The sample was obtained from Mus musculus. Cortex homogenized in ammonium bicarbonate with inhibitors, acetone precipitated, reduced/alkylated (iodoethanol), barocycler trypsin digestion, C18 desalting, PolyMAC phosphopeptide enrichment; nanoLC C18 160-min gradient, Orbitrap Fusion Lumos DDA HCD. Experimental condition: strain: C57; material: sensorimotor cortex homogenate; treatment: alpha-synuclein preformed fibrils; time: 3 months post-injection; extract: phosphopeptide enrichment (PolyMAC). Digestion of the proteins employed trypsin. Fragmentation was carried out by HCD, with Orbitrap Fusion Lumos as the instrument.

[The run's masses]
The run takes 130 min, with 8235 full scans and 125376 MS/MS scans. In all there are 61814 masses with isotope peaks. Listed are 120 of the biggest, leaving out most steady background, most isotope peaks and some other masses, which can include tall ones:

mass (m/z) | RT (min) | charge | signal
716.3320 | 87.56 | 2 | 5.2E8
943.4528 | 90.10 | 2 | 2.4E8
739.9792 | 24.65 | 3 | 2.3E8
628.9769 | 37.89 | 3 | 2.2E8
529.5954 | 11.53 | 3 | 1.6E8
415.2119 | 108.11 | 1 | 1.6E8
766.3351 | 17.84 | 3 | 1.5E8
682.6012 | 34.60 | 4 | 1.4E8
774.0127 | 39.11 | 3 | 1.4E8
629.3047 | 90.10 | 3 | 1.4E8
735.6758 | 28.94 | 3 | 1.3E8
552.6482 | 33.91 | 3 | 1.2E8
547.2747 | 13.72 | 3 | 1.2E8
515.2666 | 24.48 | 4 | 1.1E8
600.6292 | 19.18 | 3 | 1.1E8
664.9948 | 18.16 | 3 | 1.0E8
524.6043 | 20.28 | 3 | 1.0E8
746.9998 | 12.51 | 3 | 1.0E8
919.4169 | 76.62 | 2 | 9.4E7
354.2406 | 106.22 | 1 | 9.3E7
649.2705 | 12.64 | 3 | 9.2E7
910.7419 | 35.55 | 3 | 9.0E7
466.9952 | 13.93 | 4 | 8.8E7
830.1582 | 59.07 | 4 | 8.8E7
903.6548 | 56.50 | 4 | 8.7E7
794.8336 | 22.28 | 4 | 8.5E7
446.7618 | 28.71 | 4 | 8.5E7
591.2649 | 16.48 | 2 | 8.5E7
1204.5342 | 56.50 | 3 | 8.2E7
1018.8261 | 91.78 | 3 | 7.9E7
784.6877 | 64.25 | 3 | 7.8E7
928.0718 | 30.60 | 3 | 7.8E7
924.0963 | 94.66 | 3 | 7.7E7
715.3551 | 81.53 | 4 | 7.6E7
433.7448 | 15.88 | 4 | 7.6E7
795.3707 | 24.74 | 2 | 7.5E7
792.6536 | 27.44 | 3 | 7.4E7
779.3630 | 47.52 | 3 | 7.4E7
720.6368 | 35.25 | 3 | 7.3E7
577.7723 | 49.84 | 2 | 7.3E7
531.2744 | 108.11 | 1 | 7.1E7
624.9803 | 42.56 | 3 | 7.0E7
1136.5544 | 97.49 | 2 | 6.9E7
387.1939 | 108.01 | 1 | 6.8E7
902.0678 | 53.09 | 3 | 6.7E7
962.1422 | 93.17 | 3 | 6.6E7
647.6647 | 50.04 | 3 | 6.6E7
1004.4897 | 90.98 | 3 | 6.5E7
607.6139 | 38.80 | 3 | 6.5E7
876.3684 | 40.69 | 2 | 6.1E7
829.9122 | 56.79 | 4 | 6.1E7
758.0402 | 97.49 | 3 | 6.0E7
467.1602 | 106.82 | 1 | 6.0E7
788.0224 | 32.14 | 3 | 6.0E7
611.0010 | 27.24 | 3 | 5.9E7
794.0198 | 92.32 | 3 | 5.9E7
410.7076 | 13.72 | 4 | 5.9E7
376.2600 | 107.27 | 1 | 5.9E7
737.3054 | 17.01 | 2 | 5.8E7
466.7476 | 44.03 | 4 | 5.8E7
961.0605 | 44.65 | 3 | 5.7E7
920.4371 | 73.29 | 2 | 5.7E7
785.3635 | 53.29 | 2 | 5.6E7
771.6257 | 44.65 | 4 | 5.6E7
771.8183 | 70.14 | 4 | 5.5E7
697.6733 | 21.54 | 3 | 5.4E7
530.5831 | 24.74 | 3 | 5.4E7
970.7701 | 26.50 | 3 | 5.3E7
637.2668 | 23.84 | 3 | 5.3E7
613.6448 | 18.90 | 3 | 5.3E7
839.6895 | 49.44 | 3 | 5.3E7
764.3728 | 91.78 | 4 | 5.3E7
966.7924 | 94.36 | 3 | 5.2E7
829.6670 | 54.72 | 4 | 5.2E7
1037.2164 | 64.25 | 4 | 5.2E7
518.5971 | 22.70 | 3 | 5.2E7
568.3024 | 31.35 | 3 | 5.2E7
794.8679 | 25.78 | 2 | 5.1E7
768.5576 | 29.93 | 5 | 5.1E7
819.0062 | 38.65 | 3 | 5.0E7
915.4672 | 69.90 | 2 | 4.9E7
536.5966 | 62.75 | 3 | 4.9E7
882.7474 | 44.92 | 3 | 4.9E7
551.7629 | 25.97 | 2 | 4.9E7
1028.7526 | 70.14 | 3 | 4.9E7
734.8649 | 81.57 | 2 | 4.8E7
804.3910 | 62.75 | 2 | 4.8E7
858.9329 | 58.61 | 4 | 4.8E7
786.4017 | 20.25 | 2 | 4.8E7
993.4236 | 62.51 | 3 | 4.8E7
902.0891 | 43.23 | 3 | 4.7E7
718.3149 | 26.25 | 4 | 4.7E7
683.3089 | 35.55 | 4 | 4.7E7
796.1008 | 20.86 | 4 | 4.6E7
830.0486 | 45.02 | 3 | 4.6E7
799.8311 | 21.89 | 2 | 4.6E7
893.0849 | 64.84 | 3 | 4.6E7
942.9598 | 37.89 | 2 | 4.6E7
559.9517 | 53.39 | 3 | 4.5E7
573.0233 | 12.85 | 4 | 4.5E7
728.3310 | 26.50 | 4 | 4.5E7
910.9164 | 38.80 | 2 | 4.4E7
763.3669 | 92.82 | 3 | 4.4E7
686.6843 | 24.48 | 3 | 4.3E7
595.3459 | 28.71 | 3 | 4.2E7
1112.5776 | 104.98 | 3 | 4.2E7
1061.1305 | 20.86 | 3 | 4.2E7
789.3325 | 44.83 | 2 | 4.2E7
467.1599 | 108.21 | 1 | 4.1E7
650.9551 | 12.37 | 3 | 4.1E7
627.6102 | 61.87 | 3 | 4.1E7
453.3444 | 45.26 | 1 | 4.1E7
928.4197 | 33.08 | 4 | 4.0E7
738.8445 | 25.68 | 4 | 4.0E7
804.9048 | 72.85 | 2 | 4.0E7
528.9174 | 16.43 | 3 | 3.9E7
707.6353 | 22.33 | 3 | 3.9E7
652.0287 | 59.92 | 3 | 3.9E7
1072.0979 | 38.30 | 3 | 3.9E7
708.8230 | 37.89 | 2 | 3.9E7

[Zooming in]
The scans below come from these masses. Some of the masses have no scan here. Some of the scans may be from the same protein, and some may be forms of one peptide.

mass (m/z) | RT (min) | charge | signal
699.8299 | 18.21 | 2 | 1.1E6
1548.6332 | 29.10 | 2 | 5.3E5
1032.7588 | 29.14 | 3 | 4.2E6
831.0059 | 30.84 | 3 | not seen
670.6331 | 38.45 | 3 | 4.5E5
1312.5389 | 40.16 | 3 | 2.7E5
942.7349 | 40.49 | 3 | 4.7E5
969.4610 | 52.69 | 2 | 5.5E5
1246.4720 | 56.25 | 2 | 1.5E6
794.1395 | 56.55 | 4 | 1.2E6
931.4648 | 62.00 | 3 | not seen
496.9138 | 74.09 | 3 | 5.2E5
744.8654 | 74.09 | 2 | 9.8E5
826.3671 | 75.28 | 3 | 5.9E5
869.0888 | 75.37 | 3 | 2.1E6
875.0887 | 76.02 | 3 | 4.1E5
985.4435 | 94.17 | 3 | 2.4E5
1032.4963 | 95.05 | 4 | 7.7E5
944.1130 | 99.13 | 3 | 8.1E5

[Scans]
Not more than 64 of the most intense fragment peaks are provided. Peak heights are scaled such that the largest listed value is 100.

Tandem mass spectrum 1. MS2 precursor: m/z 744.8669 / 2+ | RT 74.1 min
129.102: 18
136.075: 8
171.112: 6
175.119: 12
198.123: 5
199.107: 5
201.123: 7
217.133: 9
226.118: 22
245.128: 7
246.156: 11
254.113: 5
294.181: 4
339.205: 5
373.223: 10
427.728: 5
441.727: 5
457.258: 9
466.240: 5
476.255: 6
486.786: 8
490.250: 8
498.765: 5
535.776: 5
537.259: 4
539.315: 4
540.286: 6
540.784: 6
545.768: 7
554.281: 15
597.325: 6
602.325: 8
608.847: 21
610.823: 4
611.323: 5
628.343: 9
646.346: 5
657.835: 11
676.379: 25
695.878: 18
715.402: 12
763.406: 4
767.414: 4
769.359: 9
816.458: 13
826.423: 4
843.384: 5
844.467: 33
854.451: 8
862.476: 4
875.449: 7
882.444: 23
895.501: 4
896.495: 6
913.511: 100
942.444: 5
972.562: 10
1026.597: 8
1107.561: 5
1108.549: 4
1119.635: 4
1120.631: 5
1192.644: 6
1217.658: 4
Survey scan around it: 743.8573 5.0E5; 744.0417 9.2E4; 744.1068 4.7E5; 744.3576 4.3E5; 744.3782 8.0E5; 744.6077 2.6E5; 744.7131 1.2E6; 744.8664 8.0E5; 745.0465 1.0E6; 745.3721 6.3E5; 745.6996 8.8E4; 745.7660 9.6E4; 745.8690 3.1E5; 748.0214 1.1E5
Marked peaks: 175.119 y1, 254.113 b3-H2O, 373.223 PFK internal, 466.240 y4, 486.786 y9-H3PO4++, 535.776 y9++, 608.847 y11-H3PO4++, 628.343 b6-H2O, 657.835 y11++, 676.379 y6, 695.878 p-H3PO4++, 843.384 y7, 844.467 y8-H3PO4, 942.444 y8, 972.562 y9-H3PO4, 1119.635 y10-H3PO4, 1120.631 y10-H3PO4 isotope
Ranking:
  SSPFKVS[Phospho]PLSFGR	high, 99%
Source protein: Caveolae-associated protein 2 (Cavin2, Q63918)

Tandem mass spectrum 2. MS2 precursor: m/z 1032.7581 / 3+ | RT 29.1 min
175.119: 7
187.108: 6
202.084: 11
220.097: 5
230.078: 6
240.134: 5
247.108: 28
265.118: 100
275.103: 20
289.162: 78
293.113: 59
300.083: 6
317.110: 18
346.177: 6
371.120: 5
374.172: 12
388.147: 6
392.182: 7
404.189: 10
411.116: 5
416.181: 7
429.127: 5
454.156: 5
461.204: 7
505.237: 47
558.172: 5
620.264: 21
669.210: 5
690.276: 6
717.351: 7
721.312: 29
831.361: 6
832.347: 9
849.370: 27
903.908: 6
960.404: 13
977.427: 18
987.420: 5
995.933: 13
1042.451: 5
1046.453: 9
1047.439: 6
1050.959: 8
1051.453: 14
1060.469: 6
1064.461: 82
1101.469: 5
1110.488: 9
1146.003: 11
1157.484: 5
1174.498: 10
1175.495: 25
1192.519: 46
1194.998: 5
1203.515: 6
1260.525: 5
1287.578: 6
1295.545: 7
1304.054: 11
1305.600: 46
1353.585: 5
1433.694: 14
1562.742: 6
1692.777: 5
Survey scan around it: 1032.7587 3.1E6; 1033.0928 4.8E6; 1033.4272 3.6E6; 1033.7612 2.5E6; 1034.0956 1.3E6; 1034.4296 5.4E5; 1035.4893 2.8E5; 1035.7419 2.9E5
Marked peaks: 175.119 y1, 187.108 VS internal, 202.084 SN internal, 230.078 ND internal, 265.118 a2, 275.103 b2-H2O, 289.162 y3, 293.113 b2, 317.110 SND internal, 374.172 b3-H2O, 388.147 SNDA internal, 392.182 b3, 404.189 y4, 416.181 y8-H2O++, 461.204 b4-H2O, 505.237 y5, 620.264 y6, 690.276 b6-H2O, 717.351 y13++, 721.312 y7, 831.361 y8-H2O, 832.347 y8-NH3, 849.370 y8, 903.908 y16++, 960.404 y9-NH3, 977.427 y9, 995.933 y18-H3PO4++, 1046.453 y10-H2O, 1047.439 y10-NH3, 1064.461 y10, 1110.488 y20-H3PO4++, 1146.003 y21-H3PO4++, 1174.498 y11-H2O, 1175.495 y11-NH3, 1192.519 y11, 1194.998 y21++, 1203.515 y22-H3PO4++, 1304.054 y24-H3PO4++, 1305.600 y12, 1353.585 y25-H3PO4++, 1433.694 y13, 1562.742 y14
Ranking:
  EYVSNDATQS[Phospho]DDEEKLQSQQTDTDGGR	fairly high, 95%
Source protein: WD repeat-containing protein 44 (Wdr44, Q6NVE8)

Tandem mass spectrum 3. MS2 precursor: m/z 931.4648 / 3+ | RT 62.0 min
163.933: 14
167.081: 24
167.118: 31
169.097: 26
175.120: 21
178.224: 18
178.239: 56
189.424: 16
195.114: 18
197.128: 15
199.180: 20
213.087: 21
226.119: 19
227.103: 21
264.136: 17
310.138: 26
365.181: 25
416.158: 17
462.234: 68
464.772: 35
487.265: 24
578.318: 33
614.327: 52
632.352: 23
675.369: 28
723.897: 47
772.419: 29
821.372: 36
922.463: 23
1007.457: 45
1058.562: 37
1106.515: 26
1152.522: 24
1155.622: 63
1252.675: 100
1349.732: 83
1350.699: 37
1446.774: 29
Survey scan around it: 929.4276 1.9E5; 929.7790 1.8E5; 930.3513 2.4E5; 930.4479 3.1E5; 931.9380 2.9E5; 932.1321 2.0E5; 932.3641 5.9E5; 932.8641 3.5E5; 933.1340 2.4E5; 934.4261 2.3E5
Marked peaks: 167.118 PP-CO internal, 169.097 PA internal, 195.114 PP internal, 213.087 b2-H3PO4, 227.103 PE internal, 310.138 b3-H3PO4, 578.318 y11++, 632.352 y6, 675.369 y13++, 723.897 y14++, 772.419 y15++, 1058.562 y10, 1155.622 y11, 1252.675 y12, 1349.732 y13, 1446.774 y14
Ranking:
  ET[Phospho]PAPPPSTPPPPPPPPPEISPSTSLK	low, 40%
  ETPAPPPST[Phospho]PPPPPPPPPEISPSTSLK	very low, 30%
  ETPAPPPS[Phospho]TPPPPPPPPPEISPSTSLK	very low, 15%
Positional isomers that this scan does not fully resolve.
Source protein: KN motif and ankyrin repeat domain-containing protein 4 (Kank4, Q6P9J5)

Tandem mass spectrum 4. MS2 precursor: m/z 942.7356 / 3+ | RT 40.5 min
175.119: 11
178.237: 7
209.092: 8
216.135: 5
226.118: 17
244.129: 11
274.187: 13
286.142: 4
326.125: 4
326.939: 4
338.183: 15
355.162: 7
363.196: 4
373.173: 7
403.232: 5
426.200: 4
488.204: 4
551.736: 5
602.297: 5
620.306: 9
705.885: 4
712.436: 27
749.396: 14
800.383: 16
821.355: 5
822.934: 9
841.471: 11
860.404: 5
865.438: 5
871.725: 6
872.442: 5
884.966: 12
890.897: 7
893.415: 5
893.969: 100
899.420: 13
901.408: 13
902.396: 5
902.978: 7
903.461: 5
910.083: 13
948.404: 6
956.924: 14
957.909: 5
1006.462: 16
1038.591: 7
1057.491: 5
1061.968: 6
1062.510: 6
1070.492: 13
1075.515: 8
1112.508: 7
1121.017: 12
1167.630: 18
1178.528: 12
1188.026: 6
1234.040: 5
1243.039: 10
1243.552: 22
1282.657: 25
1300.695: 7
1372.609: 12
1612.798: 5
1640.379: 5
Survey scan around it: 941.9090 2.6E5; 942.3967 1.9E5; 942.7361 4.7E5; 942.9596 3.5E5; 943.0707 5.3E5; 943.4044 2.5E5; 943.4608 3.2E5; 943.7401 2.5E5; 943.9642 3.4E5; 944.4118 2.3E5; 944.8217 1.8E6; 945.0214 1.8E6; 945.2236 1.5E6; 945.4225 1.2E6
Marked peaks: 175.119 y1, 216.135 a2, 226.118 b2-H2O, 244.129 b2, 338.183 y2, 355.162 b3-H2O, 373.173 b3, 488.204 b4, 800.383 y13++, 899.420 y15-H3PO4++, 901.408 y7, 910.083 p-H3PO4+++, 948.404 y15++, 956.924 y16-H3PO4++, 1006.462 y17-H3PO4++, 1070.492 y18-H3PO4++, 1121.017 y19-H3PO4++, 1178.528 y20-H3PO4++, 1243.039 y21-H3PO4++, 1372.609 y11
Ranking:
  DKEDTQVDS[Phospho]EARPMKDETFGEYR	high, 99%
Source protein: Neural cell adhesion molecule L1 (L1cam, P11627)

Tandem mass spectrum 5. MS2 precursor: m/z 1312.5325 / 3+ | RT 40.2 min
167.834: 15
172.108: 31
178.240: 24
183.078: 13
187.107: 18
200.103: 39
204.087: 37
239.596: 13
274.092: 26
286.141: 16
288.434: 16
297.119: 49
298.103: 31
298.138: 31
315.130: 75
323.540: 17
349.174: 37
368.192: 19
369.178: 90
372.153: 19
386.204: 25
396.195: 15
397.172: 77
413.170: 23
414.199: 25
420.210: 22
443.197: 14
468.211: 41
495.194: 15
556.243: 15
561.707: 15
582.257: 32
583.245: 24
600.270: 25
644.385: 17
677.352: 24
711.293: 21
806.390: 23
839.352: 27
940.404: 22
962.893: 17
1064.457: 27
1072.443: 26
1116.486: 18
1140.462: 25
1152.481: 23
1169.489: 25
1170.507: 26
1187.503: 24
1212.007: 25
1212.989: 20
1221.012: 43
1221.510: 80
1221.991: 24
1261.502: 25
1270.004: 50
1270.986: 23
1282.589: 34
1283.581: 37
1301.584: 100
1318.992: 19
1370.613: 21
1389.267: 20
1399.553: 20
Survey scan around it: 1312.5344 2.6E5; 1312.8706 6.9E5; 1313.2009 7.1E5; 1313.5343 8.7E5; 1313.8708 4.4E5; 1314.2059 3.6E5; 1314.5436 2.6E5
Marked peaks: 172.108 a2, 183.078 b2-NH3, 200.103 b2, 286.141 ADV internal, 297.119 b3-H2O, 298.103 b3-NH3, 298.138 PAE internal, 315.130 b3, 349.174 y3, 372.153 DQQ internal, 386.204 a4, 396.195 b4-H2O, 397.172 b4-NH3, 414.199 b4, 420.210 y4, 468.211 y8++, 582.257 b6-H2O, 583.245 b6-NH3, 600.270 b6, 677.352 y6, 711.293 b7-NH3, 806.390 y7, 839.352 b8-NH3, 940.404 b9-NH3, 1064.457 y9, 1169.489 b11-H2O, 1170.507 b11-NH3, 1187.503 b11, 1282.589 b12-H2O, 1283.581 b12-NH3, 1301.584 y12-H3PO4, 1399.553 y12
Ranking:
  QADVADQQTTELPAENGETENQS[Phospho]PAS[Phospho]EEEKEAKSD	fairly high, 85%
Source protein: Non-histone chromosomal protein HMG-14 (Hmgn1, P18608)

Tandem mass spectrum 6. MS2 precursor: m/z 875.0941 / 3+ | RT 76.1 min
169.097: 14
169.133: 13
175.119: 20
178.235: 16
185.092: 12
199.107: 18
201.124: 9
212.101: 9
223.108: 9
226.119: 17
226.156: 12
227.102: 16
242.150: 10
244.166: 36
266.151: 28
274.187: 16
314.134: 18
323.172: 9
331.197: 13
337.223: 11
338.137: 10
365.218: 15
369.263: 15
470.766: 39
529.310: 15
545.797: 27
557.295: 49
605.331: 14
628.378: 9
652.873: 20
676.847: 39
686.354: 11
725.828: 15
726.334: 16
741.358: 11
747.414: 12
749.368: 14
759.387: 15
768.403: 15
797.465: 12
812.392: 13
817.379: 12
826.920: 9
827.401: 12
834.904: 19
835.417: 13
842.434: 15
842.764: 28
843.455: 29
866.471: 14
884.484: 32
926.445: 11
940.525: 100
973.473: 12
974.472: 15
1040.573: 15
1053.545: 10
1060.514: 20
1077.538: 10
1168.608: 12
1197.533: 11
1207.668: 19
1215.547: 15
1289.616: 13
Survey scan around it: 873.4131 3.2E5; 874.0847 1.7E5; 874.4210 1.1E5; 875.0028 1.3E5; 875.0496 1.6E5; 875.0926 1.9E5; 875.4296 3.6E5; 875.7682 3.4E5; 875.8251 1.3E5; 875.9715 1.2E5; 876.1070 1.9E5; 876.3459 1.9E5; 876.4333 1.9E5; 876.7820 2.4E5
Marked peaks: 226.156 y2-H2O, 244.166 y2, 314.134 PES internal, 331.197 y3, 369.263 b3, 545.797 b10-H3PO4++, 557.295 y5, 676.847 b12-H3PO4++, 725.828 b12++, 726.334 b12++ isotope, 759.387 y7, 797.465 b7, 817.379 b14-NH3++, 842.434 p-H3PO4+++, 842.764 p-H3PO4+++ isotope, 973.473 y9, 974.472 b17-H2O++, 1060.514 y10, 1197.533 y21-NH3++
Ranking:
  LVRPLSMSHS[Phospho]FDLSDVTTPESPK	low, 45%
  LVRPLSMS[Phospho]HSFDLSDVTTPESPK	low, 40%
Positional isomers that this scan does not fully resolve.
Source protein: Protein spire homolog 1 (Spire1, Q52KF3)

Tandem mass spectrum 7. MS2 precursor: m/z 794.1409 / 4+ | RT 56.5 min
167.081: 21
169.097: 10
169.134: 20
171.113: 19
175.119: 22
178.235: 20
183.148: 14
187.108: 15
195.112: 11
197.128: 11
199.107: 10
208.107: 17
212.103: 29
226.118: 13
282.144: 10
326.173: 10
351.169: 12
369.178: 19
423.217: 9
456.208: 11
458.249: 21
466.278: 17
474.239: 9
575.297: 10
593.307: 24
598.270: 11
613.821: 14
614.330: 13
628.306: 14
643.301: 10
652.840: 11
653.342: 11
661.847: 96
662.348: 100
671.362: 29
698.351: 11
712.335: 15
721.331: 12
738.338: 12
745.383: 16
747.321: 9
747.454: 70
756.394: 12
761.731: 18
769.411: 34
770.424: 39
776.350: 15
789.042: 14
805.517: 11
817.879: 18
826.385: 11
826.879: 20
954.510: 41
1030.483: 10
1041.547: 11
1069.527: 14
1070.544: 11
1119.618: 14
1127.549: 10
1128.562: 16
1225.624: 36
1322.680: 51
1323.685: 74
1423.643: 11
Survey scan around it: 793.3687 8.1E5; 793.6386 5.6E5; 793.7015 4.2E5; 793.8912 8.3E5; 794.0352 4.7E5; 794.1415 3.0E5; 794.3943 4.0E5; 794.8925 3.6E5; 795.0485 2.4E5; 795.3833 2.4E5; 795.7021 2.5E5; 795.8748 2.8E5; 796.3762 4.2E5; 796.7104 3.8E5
Marked peaks: 175.119 y1, 226.118 PAG internal, 282.144 PPS internal, 369.178 PPSS internal, 456.208 PSSPS internal, 458.249 y3, 474.239 b5-H2O, 575.297 b6-H2O, 593.307 b6, 614.330 y5, 652.840 y13-H2O++, 653.342 y13-NH3++, 661.847 y13++, 662.348 y13++ isotope, 671.362 y6, 770.424 y7, 817.879 b16-NH3++, 826.385 b16++, 954.510 y9, 1041.547 y10, 1128.562 y11, 1225.624 y12, 1322.680 y13, 1323.685 y13 isotope, 1423.643 b14-NH3
Ranking:
  GTPVHTPKES[Phospho]PAGTPNPTPPSSPSVGGVPWR at M+2	low, 55%
  GTPVHTPKESPAGT[Phospho]PNPTPPSSPSVGGVPWR at M+2	very low, 20%
  GT[Phospho]PVHTPKESPAGTPNPTPPSSPSVGGVPWR at M+2	very low, 10%
Positional isomers that this scan does not fully resolve.
Source protein: Serine/threonine-protein kinase BRSK2 (Brsk2, Q69Z98)

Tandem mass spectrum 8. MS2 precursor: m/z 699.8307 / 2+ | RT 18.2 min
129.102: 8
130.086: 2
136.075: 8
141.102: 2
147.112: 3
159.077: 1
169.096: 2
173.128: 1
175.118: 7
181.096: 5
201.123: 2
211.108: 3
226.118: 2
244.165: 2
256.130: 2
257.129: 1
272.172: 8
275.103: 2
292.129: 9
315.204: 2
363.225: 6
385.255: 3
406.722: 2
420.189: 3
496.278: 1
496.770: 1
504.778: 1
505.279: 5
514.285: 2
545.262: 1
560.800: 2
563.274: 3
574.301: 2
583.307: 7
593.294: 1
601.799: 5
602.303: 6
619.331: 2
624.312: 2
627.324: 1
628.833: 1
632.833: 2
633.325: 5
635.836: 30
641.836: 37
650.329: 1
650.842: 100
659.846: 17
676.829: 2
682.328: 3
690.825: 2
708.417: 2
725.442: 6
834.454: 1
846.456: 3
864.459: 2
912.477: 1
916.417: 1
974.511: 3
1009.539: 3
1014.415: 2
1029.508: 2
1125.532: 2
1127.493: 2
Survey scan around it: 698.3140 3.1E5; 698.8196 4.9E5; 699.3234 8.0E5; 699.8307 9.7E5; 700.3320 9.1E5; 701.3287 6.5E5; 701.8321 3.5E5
Marked peaks: 136.075 imm(Y), 175.118 y1, 272.172 y2, 275.103 b2-NH3, 292.129 b2, 363.225 y6++, 385.255 y3, 420.189 b3, 505.279 y9-H3PO4++, 545.262 y9-H2O++, 650.842 p-H3PO4++, 690.825 p-H2O++, 708.417 y6-NH3, 725.442 y6, 1014.415 b8, 1029.508 b9-H3PO4, 1127.493 b9
Ranking:
  YQQSS[Phospho]PSRLPR	medium, 80%
  YQQS[Phospho]SPSRLPR	very low, 15%
Positional isomers that this scan does not fully resolve.
Source protein: RIKEN cDNA D430041D05 gene (D430041D05Rik, A0A2R8VKG2)

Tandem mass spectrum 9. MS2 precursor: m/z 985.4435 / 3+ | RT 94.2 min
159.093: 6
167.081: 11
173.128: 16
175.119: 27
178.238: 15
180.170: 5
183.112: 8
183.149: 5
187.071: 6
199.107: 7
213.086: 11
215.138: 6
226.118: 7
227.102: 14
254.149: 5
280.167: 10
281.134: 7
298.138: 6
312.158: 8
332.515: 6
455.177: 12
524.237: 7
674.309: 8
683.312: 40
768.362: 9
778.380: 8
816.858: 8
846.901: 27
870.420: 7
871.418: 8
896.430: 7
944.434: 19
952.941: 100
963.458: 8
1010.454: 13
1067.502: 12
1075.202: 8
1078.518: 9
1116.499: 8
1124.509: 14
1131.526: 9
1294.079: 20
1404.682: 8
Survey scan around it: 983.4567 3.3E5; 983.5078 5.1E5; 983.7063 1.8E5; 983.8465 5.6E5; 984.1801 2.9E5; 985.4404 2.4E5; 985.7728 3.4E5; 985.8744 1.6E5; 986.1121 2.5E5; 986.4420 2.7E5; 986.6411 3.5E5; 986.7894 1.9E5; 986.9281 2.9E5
Marked peaks: 175.119 y1, 183.112 b2-H3PO4, 213.086 DP internal, 280.167 b3-H3PO4, 312.158 PDV internal, 674.309 y11-H2O++, 683.312 y11++, 846.901 y14++, 944.434 y16-NH3++, 952.941 y16++, 1010.454 y17++, 1124.509 y19++
Ranking:
  S[Phospho]LPSLEDIDPDVLDSMHSLGC[Carbamidomethyl]FRDR	medium, 80%
  SLPS[Phospho]LEDIDPDVLDSMHSLGC[Carbamidomethyl]FRDR	very low, 10%
Positional isomers that this scan does not fully resolve.
Source protein: Serine/threonine-protein kinase BRSK2 (Brsk2, Q69Z98)

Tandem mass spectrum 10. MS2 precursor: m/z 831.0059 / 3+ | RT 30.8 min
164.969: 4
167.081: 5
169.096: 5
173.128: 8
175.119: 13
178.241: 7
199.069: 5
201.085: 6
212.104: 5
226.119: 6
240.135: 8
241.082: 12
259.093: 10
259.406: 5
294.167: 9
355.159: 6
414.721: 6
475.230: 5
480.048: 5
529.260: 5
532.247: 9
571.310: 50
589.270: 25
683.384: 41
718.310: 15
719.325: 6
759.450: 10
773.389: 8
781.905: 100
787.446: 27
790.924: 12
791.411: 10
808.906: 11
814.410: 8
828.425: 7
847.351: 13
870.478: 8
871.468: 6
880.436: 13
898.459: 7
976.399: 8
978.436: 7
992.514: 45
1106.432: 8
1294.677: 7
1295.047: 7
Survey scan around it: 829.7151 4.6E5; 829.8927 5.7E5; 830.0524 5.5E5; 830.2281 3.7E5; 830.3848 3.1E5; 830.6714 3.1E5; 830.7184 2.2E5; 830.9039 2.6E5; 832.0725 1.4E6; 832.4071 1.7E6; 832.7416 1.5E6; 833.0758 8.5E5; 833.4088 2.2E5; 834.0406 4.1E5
Marked peaks: 169.096 b4-NH3++, 175.119 y1, 240.135 b3-NH3, 475.230 y5, 532.247 y6, 589.270 y7, 718.310 y8, 847.351 y9, 976.399 y10
Ranking:
  KAGPLGGSSY[Phospho]EEEEEEEGGGGGER at M+1	medium, 65%
  KAGPLGGS[Phospho]SYEEEEEEEGGGGGER at M+1	very low, 15%
  KAGPLGGSS[Phospho]YEEEEEEEGGGGGER at M+1	very low, 10%
Positional isomers that this scan does not fully resolve.
Source protein: Nectin-1 (Nectin1, Q9JKF6)

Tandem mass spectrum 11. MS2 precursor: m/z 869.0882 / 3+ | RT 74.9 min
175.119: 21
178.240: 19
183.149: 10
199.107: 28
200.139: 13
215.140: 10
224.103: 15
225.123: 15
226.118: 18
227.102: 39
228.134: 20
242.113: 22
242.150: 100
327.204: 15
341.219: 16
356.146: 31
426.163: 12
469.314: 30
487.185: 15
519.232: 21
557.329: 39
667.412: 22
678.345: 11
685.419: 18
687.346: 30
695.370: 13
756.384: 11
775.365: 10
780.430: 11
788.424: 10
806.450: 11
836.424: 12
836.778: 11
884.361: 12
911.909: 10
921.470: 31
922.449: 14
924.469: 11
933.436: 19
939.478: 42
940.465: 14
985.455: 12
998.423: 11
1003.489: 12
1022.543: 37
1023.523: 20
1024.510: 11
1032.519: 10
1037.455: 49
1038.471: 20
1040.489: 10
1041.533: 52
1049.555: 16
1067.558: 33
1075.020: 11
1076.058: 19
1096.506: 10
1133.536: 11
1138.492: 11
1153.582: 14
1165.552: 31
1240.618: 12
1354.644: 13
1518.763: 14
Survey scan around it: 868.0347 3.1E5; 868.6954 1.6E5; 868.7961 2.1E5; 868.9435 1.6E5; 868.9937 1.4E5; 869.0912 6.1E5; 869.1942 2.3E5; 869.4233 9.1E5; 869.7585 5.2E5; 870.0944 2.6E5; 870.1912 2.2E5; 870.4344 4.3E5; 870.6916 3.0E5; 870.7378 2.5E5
Marked peaks: 200.139 y2-H2O, 341.219 LQV internal, 356.146 PEE internal, 469.314 b4, 487.185 PEEM internal, 519.232 y9++, 557.329 y5, 667.412 b6, 836.424 p-H3PO4+++, 939.478 y9-H3PO4, 1022.543 b9, 1024.510 b19-H3PO4++, 1037.455 y9, 1133.536 y21-H3PO4++, 1138.492 y10, 1153.582 b10, 1240.618 b11, 1354.644 b12
Ranking:
  KLQVPTPEEMSNLTPESS[Phospho]PELAK	medium, 75%
  KLQVPTPEEMSNLTPES[Phospho]SPELAK	very low, 25%
Positional isomers that this scan does not fully resolve.
Source protein: Serine/threonine-protein kinase BRSK2 (Brsk2, Q69Z98)

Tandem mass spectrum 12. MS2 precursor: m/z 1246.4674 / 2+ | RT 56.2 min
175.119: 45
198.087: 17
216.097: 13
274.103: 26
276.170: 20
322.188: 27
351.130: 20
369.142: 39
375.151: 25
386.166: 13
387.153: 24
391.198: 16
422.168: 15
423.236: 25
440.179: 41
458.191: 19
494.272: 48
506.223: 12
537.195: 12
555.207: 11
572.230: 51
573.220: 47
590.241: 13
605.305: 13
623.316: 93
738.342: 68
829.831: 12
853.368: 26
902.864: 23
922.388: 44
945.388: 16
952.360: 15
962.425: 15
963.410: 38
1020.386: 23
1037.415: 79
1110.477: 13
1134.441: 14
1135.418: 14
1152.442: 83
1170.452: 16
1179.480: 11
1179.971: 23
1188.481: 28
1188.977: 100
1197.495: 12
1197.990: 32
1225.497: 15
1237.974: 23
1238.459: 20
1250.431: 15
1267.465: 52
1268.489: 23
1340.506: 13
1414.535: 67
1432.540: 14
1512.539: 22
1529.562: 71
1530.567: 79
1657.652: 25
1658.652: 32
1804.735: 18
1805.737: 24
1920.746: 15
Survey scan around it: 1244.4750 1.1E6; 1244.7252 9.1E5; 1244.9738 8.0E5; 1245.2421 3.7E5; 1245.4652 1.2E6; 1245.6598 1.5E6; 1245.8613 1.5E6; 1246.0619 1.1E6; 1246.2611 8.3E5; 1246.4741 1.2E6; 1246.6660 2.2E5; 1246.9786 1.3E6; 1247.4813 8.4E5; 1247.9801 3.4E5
Marked peaks: 175.119 y1, 198.087 b2-H2O, 216.097 b2, 274.103 SAD internal, 276.170 FK internal, 322.188 y2, 375.151 TSAD internal, 386.166 b4-H2O, 387.153 b4-NH3, 391.198 DFK internal, 423.236 y3, 458.191 b5-NH3, 494.272 y4, 506.223 DFKD internal, 572.230 b6-H2O, 573.220 b6-NH3, 590.241 b6, 605.305 y5-H2O, 623.316 y5, 738.342 y6, 853.368 y7, 902.864 y15-H3PO4++, 922.388 y8-H3PO4, 962.425 b9-H2O, 963.410 b9-NH3, 1037.415 y9-H3PO4, 1110.477 b10-NH3, 1152.442 y10-H3PO4, 1197.495 p-H3PO4++, 1197.990 p-H3PO4++ isotope, 1225.497 b11-NH3, 1250.431 y10, 1267.465 y11-H3PO4, 1414.535 y12-H3PO4, 1529.562 y13-H3PO4, 1530.567 y13-H3PO4 isotope, 1657.652 y14-H3PO4, 1658.652 y14-H3PO4 isotope, 1804.735 y15-H3PO4, 1805.737 y15-H3PO4 isotope
Ranking:
  QSTSADFKDFDDDS[Phospho]DDEATFR	fairly high, 90%
Source protein: Poly(A) binding protein, cytoplasmic 1-like 2A (Pabpc1l2a, A0ABA7IW68)

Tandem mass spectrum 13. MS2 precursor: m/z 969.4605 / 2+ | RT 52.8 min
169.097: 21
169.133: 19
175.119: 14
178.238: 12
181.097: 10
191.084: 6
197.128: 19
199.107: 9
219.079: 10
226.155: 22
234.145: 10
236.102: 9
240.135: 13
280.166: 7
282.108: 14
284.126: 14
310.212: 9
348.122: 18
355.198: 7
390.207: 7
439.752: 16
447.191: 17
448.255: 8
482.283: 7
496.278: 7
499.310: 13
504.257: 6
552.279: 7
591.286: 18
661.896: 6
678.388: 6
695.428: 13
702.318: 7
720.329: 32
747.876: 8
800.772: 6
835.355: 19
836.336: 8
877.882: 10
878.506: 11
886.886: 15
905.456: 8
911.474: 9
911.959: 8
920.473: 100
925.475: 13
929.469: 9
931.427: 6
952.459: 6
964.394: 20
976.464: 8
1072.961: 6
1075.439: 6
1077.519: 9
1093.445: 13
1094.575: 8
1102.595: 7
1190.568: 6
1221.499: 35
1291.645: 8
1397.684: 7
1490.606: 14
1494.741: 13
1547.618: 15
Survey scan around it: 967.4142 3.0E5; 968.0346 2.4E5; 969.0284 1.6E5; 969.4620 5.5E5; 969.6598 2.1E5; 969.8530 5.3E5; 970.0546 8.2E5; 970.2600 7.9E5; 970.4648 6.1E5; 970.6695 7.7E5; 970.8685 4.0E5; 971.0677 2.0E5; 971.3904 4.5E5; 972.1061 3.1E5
Marked peaks: 175.119 y1, 191.084 a2, 219.079 b2, 348.122 b3, 439.752 y9-H3PO4++, 447.191 b4, 482.283 y4-NH3, 499.310 y4, 695.428 y6, 920.473 p-H3PO4++, 976.464 y9, 1094.575 y11-H3PO4
Ranking:
  SMEVLSVTDGGS[Phospho]PVPARR	fairly high, 90%
Source protein: Serine/threonine-protein kinase BRSK2 (Brsk2, Q69Z98)

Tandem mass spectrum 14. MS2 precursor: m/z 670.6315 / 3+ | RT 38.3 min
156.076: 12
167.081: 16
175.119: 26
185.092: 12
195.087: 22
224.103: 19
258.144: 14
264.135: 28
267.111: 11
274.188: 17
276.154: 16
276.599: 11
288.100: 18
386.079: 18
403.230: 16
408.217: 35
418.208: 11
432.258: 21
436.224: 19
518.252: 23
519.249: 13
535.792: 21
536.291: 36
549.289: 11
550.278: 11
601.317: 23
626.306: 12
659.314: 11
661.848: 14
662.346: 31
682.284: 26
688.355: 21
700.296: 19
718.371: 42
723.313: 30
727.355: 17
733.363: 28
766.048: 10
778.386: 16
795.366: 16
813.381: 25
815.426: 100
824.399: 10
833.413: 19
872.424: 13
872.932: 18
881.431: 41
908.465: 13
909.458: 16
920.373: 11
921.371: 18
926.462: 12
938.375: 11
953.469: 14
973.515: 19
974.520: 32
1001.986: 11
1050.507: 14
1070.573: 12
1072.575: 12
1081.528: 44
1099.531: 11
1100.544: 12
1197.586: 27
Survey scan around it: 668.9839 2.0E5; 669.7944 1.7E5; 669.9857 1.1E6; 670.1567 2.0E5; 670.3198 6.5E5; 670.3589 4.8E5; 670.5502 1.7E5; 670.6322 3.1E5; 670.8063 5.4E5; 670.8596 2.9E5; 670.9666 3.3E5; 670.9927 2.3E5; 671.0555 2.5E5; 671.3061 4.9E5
Marked peaks: 175.119 y1, 195.087 b2, 274.188 y2, 403.230 y3, 408.217 y7++, 518.252 y4, 550.278 y10-H3PO4++, 682.284 b7-H2O, 700.296 b7, 718.371 y6, 795.366 b8-H2O, 813.381 b8, 815.426 y7, 926.462 y8-NH3, 1099.531 y10-H3PO4
Ranking:
  GHSETSTLSS[Phospho]QPSIDEVR	low, 60%
  GHSETSTLS[Phospho]SQPSIDEVR	low, 40%
Positional isomers that this scan does not fully resolve.
Source protein: RIKEN cDNA D430041D05 gene (D430041D05Rik, A0A2R8VKG2)

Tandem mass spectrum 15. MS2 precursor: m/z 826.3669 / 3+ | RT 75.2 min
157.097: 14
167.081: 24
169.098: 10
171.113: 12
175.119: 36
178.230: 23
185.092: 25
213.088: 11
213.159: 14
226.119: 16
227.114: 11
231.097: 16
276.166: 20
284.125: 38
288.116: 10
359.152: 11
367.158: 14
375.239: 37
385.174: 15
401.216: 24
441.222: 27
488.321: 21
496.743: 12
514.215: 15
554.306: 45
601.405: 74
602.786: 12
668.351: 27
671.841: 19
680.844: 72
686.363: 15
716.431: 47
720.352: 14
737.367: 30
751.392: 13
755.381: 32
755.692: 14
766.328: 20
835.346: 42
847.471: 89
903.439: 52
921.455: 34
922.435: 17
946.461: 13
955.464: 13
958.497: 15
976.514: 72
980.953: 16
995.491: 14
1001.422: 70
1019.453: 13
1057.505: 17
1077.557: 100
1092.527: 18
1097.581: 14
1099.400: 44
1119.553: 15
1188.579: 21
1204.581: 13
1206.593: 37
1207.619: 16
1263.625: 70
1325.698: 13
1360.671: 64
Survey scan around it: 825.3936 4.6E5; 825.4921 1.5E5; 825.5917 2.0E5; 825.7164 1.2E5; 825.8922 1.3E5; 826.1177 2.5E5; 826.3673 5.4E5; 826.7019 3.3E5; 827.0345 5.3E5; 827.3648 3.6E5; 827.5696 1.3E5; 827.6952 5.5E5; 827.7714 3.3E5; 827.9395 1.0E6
Marked peaks: 157.097 PS-CO internal, 167.081 PS-H2O internal, 175.119 y1, 185.092 PS internal, 213.088 ET-H2O internal, 213.159 LV internal, 227.114 b2-NH3, 231.097 ET internal, 276.166 y2, 284.125 PGE internal, 375.239 y3, 385.174 PGET internal, 441.222 b4-H3PO4, 488.321 y4, 514.215 PGETE internal, 554.306 b5-H3PO4, 601.405 y5, 668.351 b6-H3PO4, 671.841 y12-H2O++, 680.844 y12++, 716.431 y6, 766.328 b6, 835.346 b7-H3PO4, 847.471 y7, 958.497 y8-H2O, 976.514 y8, 1077.557 y9, 1099.400 b9-H2O, 1188.579 y10-H2O, 1206.593 y10, 1263.625 y11, 1360.671 y12
Ranking:
  SRQS[Phospho]LNS[Phospho]PSPGETEMDLLVTR	low, 55%
  SRQS[Phospho]LNSPS[Phospho]PGETEMDLLVTR	very low, 30%
  S[Phospho]RQSLNS[Phospho]PSPGETEMDLLVTR	very low, 5%
Positional isomers that this scan does not fully resolve.
Source protein: RIKEN cDNA D430041D05 gene (D430041D05Rik, A0A2R8VKG2)

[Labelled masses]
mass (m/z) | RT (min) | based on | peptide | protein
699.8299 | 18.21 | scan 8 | YQQSS[Phospho]PSRLPR (site uncertain) | RIKEN cDNA D430041D05 gene (A0A2R8VKG2)
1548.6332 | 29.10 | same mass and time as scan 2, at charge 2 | EYVSNDATQS[Phospho]DDEEKLQSQQTDTDGGR | Wdr44
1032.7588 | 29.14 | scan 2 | EYVSNDATQS[Phospho]DDEEKLQSQQTDTDGGR | Wdr44
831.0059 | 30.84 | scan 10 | KAGPLGGSSY[Phospho]EEEEEEEGGGGGER at M+1 (site uncertain) | Nectin1
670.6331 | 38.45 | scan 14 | GHSETSTLSS[Phospho]QPSIDEVR (site uncertain) | RIKEN cDNA D430041D05 gene (A0A2R8VKG2)
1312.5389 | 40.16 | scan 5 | QADVADQQTTELPAENGETENQS[Phospho]PAS[Phospho]EEEKEAKSD | Hmgn1
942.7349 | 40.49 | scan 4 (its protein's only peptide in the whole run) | DKEDTQVDS[Phospho]EARPMKDETFGEYR | L1cam (rests on one peptide)
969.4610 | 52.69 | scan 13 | SMEVLSVTDGGS[Phospho]PVPARR | Brsk2
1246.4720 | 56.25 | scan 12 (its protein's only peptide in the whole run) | QSTSADFKDFDDDS[Phospho]DDEATFR | Pabpc1l2a (rests on one peptide)
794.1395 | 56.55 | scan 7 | GTPVHTPKES[Phospho]PAGTPNPTPPSSPSVGGVPWR at M+2 (site uncertain) | Brsk2
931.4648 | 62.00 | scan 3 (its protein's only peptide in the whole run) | ET[Phospho]PAPPPSTPPPPPPPPPEISPSTSLK (site uncertain) | Kank4 (rests on one peptide)
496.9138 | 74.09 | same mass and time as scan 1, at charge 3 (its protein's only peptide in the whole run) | SSPFKVS[Phospho]PLSFGR | Cavin2 (rests on one peptide)
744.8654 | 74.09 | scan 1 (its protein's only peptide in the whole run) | SSPFKVS[Phospho]PLSFGR | Cavin2 (rests on one peptide)
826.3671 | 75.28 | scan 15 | SRQS[Phospho]LNS[Phospho]PSPGETEMDLLVTR (site uncertain) | RIKEN cDNA D430041D05 gene (A0A2R8VKG2)
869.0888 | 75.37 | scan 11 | KLQVPTPEEMSNLTPESS[Phospho]PELAK (site uncertain) | Brsk2
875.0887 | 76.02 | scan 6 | LVRPLSMSHS[Phospho]FDLSDVTTPESPK (site uncertain) | Spire1
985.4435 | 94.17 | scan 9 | S[Phospho]LPSLEDIDPDVLDSMHSLGC[Carbamidomethyl]FRDR (site uncertain) | Brsk2
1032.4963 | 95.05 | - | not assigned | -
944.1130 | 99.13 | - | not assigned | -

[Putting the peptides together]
- Scans 7, 9, 11 and 13: 4 peptides of Serine/threonine-protein kinase BRSK2 (Brsk2, Q69Z98). These scans cover residues 292-316, 383-400, 447-477 and 497-519 of its 735 residues.
- Scans 8, 14 and 15: 3 peptides of RIKEN cDNA D430041D05 gene (D430041D05Rik, A0A2R8VKG2). These scans cover residues 1723-1743, 1784-1801 and 2021-2031 of its 2099 residues.